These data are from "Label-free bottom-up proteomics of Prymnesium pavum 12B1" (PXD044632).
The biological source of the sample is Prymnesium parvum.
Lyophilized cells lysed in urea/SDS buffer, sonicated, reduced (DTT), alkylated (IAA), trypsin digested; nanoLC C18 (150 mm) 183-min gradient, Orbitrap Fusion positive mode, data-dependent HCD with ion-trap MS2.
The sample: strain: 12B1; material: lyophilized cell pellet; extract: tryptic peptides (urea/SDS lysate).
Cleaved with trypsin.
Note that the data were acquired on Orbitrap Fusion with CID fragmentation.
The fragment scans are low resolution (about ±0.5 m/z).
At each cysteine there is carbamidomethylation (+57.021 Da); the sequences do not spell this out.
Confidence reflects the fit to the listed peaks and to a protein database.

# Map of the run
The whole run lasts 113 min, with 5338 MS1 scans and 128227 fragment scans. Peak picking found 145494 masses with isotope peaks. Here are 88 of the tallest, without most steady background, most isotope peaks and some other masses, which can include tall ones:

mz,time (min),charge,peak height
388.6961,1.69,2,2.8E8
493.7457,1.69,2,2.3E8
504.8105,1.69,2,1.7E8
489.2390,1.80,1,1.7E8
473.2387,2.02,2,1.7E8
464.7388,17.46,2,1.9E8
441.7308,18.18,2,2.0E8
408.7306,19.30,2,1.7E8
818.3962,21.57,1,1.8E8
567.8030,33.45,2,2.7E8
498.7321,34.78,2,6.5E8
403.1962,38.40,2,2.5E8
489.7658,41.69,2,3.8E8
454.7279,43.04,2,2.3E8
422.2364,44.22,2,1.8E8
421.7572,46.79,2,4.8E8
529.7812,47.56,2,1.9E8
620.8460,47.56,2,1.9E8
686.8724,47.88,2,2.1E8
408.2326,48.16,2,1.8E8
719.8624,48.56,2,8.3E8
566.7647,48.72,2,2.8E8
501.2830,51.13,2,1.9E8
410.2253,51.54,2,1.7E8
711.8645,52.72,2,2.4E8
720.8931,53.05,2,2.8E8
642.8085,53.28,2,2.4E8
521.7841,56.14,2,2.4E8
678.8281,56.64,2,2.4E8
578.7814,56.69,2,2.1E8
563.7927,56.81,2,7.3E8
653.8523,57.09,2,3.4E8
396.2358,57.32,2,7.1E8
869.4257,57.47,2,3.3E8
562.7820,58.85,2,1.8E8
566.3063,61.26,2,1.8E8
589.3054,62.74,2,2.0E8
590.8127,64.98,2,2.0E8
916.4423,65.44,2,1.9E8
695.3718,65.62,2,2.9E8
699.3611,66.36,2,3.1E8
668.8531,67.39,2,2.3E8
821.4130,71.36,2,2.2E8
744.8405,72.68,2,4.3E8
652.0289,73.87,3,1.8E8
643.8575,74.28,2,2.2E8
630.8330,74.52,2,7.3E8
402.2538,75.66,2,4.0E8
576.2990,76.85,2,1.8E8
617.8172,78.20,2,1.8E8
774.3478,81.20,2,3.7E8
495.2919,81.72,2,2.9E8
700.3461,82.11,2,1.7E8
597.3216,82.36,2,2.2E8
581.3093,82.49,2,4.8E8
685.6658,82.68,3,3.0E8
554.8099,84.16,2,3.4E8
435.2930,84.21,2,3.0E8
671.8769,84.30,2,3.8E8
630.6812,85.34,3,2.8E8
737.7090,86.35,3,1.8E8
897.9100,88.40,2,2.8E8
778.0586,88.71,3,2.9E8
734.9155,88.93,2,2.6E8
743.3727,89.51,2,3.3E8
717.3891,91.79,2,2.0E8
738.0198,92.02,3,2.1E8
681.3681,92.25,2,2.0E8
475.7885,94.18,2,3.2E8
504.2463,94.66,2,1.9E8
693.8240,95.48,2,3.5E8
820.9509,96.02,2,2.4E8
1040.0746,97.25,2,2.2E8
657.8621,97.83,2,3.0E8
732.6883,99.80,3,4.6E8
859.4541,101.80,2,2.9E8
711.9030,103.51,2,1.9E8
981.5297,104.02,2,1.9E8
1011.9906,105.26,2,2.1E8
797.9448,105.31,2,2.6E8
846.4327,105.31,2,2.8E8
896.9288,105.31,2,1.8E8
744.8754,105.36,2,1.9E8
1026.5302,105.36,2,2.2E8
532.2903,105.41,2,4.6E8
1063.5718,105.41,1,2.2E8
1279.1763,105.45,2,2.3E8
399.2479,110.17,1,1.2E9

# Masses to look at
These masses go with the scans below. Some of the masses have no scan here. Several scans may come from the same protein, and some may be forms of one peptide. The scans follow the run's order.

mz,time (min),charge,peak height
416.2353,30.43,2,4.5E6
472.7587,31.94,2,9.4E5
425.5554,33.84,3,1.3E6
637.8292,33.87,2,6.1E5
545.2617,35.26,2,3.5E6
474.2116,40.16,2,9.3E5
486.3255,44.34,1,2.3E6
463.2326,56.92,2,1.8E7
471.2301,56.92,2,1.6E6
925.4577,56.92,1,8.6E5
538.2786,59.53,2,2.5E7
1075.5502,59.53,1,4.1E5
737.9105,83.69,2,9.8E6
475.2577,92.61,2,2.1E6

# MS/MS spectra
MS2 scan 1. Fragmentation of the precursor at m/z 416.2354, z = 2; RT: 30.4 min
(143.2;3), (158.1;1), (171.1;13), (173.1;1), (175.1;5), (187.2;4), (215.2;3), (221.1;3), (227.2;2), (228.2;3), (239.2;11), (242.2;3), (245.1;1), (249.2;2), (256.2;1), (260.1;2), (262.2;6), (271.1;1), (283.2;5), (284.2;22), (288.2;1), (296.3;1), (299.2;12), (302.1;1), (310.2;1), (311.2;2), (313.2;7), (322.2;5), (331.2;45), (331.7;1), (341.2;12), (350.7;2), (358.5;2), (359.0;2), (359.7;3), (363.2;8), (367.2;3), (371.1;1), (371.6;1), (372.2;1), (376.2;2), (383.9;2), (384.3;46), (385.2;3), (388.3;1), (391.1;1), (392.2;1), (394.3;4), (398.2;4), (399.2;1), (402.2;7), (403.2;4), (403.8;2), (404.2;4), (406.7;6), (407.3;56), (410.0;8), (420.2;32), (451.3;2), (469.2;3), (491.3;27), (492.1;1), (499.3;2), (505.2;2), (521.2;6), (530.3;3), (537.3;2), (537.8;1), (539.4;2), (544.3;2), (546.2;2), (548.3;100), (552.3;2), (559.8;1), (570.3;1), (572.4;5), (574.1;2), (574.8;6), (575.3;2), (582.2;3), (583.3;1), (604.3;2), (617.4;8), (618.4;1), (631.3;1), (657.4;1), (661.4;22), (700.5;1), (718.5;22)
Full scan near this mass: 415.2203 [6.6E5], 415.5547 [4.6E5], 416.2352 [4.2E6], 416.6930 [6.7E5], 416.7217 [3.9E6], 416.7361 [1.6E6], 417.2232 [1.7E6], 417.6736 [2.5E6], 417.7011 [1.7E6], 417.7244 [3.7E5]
Ions assigned: y1 +R (175.1), y2 +S (262.2), y3 +T (363.2), y4 +G (420.2), y5 +A (491.3), y6 +G (548.3), y7 +L (661.4), y7^2 (331.2), y8 +G (718.5), b2 +LG (171.1), b3 +L (284.2), b4 +G (341.2), b6 +AG (469.2), y4-H2O (402.2), y6-H2O (530.3), b5-H2O (394.3), b6-H2O (451.3), a2 (143.2), a4 (313.2), a5 (384.3), prec-H2O^2 (407.3), y5 iso1 (492.1)
Plausible peptides:
#1 LGLGAGTSR 99%
Source protein: Cell division protein FtsZ (AB1Y20_002666, A0AB34JC20)

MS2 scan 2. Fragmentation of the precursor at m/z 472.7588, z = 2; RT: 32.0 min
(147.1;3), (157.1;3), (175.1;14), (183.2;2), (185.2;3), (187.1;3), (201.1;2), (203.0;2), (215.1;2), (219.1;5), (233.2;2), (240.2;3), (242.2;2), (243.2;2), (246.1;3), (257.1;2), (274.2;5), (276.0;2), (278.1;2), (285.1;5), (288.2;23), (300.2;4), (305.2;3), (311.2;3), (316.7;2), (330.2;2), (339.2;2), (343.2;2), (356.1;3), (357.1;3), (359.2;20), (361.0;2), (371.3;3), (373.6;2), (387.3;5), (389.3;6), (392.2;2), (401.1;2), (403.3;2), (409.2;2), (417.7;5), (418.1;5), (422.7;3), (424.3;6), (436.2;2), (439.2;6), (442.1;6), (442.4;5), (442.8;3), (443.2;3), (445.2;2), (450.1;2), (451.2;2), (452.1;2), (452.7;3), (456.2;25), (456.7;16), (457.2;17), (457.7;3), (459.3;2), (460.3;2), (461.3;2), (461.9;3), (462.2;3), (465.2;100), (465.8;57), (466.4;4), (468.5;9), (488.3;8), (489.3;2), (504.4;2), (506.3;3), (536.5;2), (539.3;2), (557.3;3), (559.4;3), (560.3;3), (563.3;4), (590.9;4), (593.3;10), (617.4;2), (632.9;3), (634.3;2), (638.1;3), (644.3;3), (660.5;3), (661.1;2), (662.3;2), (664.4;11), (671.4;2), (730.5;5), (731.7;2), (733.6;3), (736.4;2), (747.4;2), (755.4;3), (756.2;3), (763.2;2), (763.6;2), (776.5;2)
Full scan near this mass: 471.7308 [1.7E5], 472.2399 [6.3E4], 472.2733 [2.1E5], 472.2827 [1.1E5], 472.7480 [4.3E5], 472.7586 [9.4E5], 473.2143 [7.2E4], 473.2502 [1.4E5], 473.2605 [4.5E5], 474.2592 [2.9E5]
Ions assigned: y1 +R (175.1), y2 +L (288.2), y3 +A (359.2), y4 +E (488.3), y5 +A (559.4), b4 (285.1), y1-H2O (157.1), b6-H2O (439.2), a4 (257.1), y4 iso1 (489.3)
Plausible peptides:
#1 AAAATAEALR 65%
#2 EQQAVTIR 25%
Source protein: Uncharacterized protein (AB1Y20_005409, A0AB34J5W7), if the peptide is right

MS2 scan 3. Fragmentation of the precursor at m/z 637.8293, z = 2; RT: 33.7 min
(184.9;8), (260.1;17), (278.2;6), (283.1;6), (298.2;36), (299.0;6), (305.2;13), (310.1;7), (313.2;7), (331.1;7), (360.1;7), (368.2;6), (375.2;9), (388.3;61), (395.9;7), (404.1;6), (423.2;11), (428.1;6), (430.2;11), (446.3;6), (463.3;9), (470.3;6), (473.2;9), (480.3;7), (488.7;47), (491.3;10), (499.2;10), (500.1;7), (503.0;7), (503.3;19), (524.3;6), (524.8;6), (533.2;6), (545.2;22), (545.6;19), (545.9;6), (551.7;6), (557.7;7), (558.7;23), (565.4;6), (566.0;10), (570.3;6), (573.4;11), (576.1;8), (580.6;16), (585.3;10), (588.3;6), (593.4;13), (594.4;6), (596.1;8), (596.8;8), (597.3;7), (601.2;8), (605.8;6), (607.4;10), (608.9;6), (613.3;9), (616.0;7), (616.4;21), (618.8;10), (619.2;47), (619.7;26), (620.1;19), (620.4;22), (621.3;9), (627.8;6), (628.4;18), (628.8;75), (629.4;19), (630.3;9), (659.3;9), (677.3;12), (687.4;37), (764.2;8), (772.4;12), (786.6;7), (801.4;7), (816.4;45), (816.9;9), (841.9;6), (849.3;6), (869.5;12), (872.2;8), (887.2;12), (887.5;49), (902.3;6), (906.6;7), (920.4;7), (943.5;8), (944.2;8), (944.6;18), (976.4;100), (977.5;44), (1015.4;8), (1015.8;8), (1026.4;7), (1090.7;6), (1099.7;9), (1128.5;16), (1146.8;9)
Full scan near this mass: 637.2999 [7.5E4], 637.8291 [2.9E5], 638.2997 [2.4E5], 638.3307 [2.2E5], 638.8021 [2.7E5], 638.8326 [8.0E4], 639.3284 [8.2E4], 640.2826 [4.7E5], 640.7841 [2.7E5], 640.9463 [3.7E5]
Ions assigned: y2 +LK (260.1), y4 +GA (388.3), y5 +D (503.3), y6 +L (616.4), y7 +A (687.4), y8 +E (816.4), y9 +K (944.6), y11^2 +GD (558.7), b4 (331.1), b6 +KE (588.3), b7 +A (659.3), b8 +L (772.4), b9 +D (887.5), b11 +GA (1015.4), b12 +L (1128.5), b6-H2O (570.3), b9-H2O (869.5), prec-H2O^2 (628.8)
Plausible peptides:
#1 ASGDKEALDGALK 99%
Source protein: glutamate--tRNA ligase (AB1Y20_018074, A0AB34JQQ0)

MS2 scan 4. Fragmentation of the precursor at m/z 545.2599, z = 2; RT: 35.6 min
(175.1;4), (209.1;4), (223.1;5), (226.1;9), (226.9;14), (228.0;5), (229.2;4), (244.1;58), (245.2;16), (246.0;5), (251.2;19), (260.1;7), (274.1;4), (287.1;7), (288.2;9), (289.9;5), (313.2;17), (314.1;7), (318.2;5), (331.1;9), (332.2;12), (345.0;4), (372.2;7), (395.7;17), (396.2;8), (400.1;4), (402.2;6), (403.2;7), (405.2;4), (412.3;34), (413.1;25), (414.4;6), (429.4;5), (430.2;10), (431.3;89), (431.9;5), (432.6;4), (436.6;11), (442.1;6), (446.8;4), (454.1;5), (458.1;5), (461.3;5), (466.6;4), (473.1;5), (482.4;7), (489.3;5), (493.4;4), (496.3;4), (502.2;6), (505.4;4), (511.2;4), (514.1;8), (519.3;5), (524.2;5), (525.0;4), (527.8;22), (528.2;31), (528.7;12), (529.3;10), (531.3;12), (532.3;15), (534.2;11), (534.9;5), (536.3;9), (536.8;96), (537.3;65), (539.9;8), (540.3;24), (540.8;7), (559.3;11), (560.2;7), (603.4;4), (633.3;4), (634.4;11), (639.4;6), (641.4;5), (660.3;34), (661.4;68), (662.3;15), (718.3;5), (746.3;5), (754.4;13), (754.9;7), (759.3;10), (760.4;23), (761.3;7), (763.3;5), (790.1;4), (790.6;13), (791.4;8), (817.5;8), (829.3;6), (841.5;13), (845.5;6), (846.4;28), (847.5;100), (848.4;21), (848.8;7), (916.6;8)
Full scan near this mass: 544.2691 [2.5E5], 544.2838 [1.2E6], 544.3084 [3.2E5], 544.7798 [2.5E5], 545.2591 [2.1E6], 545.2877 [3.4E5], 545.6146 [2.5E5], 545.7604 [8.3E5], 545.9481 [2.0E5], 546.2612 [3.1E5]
Ions assigned: y1 +R (175.1), y2 +L (288.2), y4 +EN (531.3), y5 +E (660.3), y6 +V (759.3), y7 +S (846.4), b2 +DQ (244.1), b3 +S (331.1), b4 +V (430.2), b5 +E (559.3), b2-H2O (226.1), b2-NH3 (226.9), b3-H2O (313.2), b4-H2O (412.3), prec-H2O^2 (536.3)
Plausible peptides:
#1 DQSVEENLR 99%
Source protein: glutamate--tRNA ligase (AB1Y20_018074, A0AB34JQQ0)

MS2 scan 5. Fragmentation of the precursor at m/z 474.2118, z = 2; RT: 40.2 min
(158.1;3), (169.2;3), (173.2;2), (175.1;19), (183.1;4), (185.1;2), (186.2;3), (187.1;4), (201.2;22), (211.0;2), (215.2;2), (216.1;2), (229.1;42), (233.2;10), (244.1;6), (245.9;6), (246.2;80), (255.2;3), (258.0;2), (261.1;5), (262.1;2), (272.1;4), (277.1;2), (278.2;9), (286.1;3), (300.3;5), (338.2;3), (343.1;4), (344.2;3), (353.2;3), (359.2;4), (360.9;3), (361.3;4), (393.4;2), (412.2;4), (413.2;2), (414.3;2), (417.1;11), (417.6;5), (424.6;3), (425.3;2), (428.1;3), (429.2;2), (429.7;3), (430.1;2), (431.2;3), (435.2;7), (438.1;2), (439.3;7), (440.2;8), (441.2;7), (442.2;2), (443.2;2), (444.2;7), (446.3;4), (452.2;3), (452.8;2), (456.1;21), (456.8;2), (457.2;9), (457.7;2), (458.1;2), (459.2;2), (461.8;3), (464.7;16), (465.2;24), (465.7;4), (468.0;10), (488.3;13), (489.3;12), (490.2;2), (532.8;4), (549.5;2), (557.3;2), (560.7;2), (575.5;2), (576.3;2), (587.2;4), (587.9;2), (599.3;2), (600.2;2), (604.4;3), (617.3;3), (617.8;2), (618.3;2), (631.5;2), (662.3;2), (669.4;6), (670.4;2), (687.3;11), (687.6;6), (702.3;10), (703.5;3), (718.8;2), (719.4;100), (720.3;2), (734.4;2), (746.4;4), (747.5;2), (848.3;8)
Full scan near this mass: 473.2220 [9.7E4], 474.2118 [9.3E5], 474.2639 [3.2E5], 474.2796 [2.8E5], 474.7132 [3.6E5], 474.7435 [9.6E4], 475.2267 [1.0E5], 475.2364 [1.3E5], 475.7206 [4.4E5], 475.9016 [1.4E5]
Ions assigned: y1 +R (175.1), y2 +A (246.2), y3 +D (361.3), y5 +WD (662.3), y6 +G (719.4), y7 +E (848.3), b2 +VE (229.1), b3 +G (286.1), b5 +WD (587.2), b6 +D (702.3), y1-NH3 (158.1), y4-NH3 (459.2), a2 (201.2), prec-H2O^2 (465.2), b6 iso1 (703.5), y6 iso1 (720.3)
Plausible peptides:
#1 VEGWDDAR 99%
Source protein: glutamate--tRNA ligase (AB1Y20_018074, A0AB34JQQ0)

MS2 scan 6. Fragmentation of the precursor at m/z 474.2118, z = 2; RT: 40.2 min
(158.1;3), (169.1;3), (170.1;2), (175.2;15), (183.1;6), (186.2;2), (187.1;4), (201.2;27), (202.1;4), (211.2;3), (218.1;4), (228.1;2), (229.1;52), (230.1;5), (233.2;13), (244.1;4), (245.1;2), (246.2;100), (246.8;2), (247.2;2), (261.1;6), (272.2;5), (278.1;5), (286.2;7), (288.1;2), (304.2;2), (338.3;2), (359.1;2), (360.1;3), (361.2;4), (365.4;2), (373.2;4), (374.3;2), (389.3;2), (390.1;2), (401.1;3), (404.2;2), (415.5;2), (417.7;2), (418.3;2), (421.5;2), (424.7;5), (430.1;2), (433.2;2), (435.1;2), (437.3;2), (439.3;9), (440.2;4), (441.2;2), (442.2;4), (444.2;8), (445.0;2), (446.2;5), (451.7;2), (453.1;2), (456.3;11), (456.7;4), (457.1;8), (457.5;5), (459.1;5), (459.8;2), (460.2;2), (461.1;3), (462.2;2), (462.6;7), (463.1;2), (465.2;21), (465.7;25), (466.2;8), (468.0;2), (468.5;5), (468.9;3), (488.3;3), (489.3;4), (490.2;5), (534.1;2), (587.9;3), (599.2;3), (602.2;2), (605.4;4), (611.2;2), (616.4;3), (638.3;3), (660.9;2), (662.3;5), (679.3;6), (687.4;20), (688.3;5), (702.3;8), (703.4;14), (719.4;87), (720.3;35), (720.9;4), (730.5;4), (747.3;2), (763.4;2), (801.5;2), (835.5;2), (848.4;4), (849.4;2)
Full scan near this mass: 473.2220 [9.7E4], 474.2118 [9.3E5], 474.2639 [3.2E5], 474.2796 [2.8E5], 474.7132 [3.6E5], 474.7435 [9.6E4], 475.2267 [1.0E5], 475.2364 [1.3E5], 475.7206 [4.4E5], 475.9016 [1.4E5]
The same precursor as scan 5 and at about the same time. Shared peaks include scan 5's b2, b3, y1, y2, y3, y5, y6 and y7.
Ions assigned: y1 +R (175.2), y2 +A (246.2), y3 +D (361.2), y5 +WD (662.3), y6 +G (719.4), y7 +E (848.4), b2 +VE (229.1), b3 +G (286.2), y1-NH3 (158.1), b2-H2O (211.2), a2 (201.2), prec-H2O^2 (465.2), y6 iso1 (720.3), y7 iso1 (849.4)
Plausible peptides:
#1 VEGWDDAR 99%
Source protein: glutamate--tRNA ligase (AB1Y20_018074, A0AB34JQQ0)

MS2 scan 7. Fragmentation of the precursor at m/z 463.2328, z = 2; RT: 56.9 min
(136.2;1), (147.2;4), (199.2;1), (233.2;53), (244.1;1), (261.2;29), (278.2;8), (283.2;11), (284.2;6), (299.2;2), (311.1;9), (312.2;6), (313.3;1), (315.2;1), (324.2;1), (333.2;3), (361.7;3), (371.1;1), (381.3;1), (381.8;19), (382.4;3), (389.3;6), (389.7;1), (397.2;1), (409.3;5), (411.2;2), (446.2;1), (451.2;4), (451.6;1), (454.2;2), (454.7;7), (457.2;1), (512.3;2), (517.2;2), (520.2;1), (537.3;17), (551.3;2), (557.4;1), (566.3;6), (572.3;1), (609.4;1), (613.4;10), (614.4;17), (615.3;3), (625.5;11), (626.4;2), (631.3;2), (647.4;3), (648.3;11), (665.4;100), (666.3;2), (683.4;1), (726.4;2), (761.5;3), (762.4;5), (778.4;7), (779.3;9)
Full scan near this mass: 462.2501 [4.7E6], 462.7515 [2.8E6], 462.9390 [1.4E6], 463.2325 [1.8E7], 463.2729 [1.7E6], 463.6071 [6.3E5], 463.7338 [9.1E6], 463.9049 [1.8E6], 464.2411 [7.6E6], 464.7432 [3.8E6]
Ions assigned: y1 +K (147.2), y2 +M (278.2), y3 +M (409.3), y4 +Q (537.3), y5 +Q (665.4), y5^2 (333.2), y6 +L (778.4), b2 +FL (261.2), b3 +Q (389.3), b4 +Q (517.2), b5 +M (648.3), b6 +M (779.3), y5-H2O (647.4), b6-NH3 (762.4), a2 (233.2), prec-H2O^2 (454.2), y5 iso1 (666.3)
Plausible peptides:
#1 FLQQMMK 99%
Source protein: 40S ribosomal protein S15a (AB1Y20_003160, A0AB34JB22)

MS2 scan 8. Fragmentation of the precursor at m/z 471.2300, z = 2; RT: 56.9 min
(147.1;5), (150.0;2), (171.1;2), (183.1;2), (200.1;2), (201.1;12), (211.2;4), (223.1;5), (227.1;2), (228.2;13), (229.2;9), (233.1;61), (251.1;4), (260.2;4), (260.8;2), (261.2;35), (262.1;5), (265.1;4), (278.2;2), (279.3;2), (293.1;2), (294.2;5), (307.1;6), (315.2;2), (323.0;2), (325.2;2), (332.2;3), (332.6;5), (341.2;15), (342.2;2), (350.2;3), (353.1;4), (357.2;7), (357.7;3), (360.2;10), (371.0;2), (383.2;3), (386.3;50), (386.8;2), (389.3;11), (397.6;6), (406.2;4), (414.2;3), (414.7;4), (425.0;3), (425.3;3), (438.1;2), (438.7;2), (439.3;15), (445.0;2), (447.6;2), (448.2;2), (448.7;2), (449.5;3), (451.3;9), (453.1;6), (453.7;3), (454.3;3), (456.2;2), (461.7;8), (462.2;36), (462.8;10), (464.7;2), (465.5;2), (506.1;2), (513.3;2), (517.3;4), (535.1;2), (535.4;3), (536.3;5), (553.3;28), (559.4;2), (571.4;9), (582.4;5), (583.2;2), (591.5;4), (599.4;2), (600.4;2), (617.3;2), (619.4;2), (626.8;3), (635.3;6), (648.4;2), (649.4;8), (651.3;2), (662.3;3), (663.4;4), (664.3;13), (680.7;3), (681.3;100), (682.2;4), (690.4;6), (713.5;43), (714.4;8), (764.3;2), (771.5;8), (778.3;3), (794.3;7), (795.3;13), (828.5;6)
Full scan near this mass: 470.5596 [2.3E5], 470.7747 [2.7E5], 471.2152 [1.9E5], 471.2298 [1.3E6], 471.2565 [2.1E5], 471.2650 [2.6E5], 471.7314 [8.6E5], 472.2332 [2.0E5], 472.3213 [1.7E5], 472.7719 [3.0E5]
Relative to scan 7, the neutral mass is about 15.99 Da heavier. Shared peaks include that scan's b2, b3, b4, b5 and y1. Moved by the same mass: scan 7's b6 to 795.3, y2 to 294.2, y3 to 425.3, y4 to 553.3, y5 to 681.3.
Ions assigned: y1 +K (147.1), y2 +M[Oxidation] (294.2), y3 +M (425.3), y4 +Q (553.3), y5 +Q (681.3), y5^2 (341.2), b2 +FL (261.2), b3 +Q (389.3), b4 +Q (517.3), b5 +M (648.4), b6 +M[Oxidation] (795.3), y5-NH3 (664.3), a2 (233.1), prec-H2O^2 (462.2), y5 iso1 (682.2)
Plausible peptides:
#1 FLQQMM[Oxidation]K 75%
#2 FLQQM[Oxidation]MK 25%
Source protein: 40S ribosomal protein S15a (AB1Y20_003160, A0AB34JB22)

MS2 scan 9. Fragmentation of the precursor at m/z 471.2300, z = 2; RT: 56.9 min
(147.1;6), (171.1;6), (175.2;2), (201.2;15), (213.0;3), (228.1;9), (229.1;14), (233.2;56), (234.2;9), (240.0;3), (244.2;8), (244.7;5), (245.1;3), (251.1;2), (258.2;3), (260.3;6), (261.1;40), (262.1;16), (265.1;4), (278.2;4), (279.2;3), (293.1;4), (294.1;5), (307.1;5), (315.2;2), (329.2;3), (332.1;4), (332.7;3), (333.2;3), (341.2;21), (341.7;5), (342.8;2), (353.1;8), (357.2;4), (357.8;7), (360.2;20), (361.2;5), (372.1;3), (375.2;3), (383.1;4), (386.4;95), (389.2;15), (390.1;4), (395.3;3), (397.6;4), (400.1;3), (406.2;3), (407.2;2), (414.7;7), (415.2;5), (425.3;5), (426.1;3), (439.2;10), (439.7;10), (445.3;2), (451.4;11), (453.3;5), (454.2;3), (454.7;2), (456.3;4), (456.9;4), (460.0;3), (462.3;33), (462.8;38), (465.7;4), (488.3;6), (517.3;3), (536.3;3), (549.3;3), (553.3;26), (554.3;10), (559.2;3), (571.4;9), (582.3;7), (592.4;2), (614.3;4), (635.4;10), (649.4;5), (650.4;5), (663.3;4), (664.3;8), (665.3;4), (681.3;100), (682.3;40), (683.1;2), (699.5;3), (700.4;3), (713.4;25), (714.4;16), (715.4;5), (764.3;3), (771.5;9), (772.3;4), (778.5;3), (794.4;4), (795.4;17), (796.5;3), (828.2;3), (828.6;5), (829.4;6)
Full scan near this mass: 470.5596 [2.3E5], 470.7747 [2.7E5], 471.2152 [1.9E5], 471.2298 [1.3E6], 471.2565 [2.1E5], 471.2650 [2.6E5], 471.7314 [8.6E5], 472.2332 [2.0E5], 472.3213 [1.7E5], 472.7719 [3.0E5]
Against scan 7, the neutral mass is about 15.99 Da heavier. Recurring here: scan 7's b2, b3, b4, y1 and y2. Moved by the same mass, divided by the ion's charge: that scan's b6 to 795.4, y3 to 425.3, y4 to 553.3, y5 to 681.3, y5^2 to 341.2.
Ions assigned: y1 +K (147.1), y2 +M (278.2), y3 +M[Oxidation] (425.3), y4 +Q (553.3), y5 +Q (681.3), y5^2 (341.2), b2 +FL (261.1), b3 +Q (389.2), b4 +Q (517.3), b6 +M[Oxidation]M (795.4), y4-NH3 (536.3), a2 (233.2), prec-H2O^2 (462.3), b3 iso1 (390.1), y4 iso1 (554.3), y5 iso1 (682.3), b6 iso1 (796.5)
Plausible peptides:
#1 FLQQM[Oxidation]MK 80%
#2 FLQQMM[Oxidation]K 20%
Source protein: 40S ribosomal protein S15a (AB1Y20_003160, A0AB34JB22)

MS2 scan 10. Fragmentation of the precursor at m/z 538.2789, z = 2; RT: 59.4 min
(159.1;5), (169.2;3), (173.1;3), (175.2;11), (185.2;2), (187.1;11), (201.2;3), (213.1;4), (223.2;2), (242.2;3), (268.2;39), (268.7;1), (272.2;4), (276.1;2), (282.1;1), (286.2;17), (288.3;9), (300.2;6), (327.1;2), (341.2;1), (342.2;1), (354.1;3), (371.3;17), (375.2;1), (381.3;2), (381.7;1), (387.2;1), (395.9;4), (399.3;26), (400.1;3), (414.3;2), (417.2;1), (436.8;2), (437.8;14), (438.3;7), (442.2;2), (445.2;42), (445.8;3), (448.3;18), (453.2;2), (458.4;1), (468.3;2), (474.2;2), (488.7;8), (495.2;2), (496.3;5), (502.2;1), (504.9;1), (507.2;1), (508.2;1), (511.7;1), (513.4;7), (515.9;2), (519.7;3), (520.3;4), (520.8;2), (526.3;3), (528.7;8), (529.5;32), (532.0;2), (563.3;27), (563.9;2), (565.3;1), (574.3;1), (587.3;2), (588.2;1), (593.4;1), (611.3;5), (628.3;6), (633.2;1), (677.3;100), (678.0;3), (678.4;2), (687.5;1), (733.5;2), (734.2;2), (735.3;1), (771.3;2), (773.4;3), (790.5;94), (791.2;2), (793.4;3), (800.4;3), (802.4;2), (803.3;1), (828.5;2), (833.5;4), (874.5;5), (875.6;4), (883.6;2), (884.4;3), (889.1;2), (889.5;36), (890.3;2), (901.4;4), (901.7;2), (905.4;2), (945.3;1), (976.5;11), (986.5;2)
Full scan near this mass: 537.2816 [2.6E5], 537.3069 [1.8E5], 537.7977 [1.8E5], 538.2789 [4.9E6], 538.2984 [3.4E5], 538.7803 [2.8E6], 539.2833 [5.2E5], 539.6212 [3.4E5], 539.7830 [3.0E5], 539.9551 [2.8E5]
Ions assigned: y1 +R (175.2), y2 +L (288.3), y3 +C (448.3), y4 +D (563.3), y5 +N (677.3), y6 +L (790.5), y6^2 (395.9), y7 +V (889.5), y7^2 (445.2), y8 +S (976.5), b2 +VS (187.1), b3 +V (286.2), b4 +L (399.3), b5 +N (513.4), b6 +D (628.3), b8 +CL (901.4), y6-NH3 (773.4), b2-H2O (169.2), b3-H2O (268.2), b5-NH3 (496.3), b6-NH3 (611.3), b7-NH3 (771.3), b8-NH3 (884.4), a2 (159.1), a4 (371.3), prec-H2O^2 (529.5), b4 iso1 (400.1), y7 iso1 (890.3)
Plausible peptides:
#1 VSVLNDCLR 99%
Source protein: 40S ribosomal protein S15a (AB1Y20_003160, A0AB34JB22)

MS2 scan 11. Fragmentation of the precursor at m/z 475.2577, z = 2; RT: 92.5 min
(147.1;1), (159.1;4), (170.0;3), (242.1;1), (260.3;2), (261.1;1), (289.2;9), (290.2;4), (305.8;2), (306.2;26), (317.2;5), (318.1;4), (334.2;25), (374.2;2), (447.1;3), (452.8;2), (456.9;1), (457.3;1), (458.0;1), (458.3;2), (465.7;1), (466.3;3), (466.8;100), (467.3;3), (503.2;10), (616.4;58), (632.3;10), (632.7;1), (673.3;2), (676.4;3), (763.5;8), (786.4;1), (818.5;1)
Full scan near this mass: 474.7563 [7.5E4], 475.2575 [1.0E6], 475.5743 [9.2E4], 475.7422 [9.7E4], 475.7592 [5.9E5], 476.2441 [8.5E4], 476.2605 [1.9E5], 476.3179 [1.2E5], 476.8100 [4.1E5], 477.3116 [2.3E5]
Ions assigned: y1 +K (147.1), y3 +NL (374.2), y4 +E (503.2), y5 +L (616.4), y6 +F (763.5), b2 +WF (334.2), b3 +L (447.1), b2-NH3 (317.2), a2 (306.2), prec-H2O^2 (466.8)
Plausible peptides:
#1 WFLENLK 99%
Source protein: glutamate--tRNA ligase (AB1Y20_018074, A0AB34JQQ0)

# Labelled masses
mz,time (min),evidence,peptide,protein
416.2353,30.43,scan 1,LGLGAGTSR,Cell division protein FtsZ (A0AB34JC20)
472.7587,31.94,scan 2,AAAATAEALR (uncertain),"Uncharacterized protein (A0AB34J5W7), if the peptide is right"
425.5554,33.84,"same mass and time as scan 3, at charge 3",ASGDKEALDGALK,glutamate--tRNA ligase (A0AB34JQQ0)
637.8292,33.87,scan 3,ASGDKEALDGALK,glutamate--tRNA ligase (A0AB34JQQ0)
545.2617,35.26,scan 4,DQSVEENLR,glutamate--tRNA ligase (A0AB34JQQ0)
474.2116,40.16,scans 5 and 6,VEGWDDAR,glutamate--tRNA ligase (A0AB34JQQ0)
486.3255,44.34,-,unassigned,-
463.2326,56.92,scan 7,FLQQMMK,40S ribosomal protein S15a (A0AB34JB22)
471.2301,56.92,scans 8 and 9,FLQQM[Oxidation]MK (site uncertain),40S ribosomal protein S15a (A0AB34JB22)
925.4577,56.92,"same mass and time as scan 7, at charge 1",FLQQMMK,40S ribosomal protein S15a (A0AB34JB22)
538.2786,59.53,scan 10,VSVLNDCLR,40S ribosomal protein S15a (A0AB34JB22)
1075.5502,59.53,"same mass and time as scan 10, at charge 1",VSVLNDCLR,40S ribosomal protein S15a (A0AB34JB22)
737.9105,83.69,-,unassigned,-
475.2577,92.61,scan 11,WFLENLK,glutamate--tRNA ligase (A0AB34JQQ0)

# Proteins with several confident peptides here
- Scans 3, 4, 5, 6 and 11: 4 peptides of glutamate--tRNA ligase (AB1Y20_018074, A0AB34JQQ0). These scans cover residues 22-34, 483-491, 578-584 and 617-624 of its 878 residues.
- Scans 7, 8, 9 and 10: 2 peptides of 40S ribosomal protein S15a (AB1Y20_003160, A0AB34JB22). These scans cover residues 4-12 and 37-43 of its 130 residues.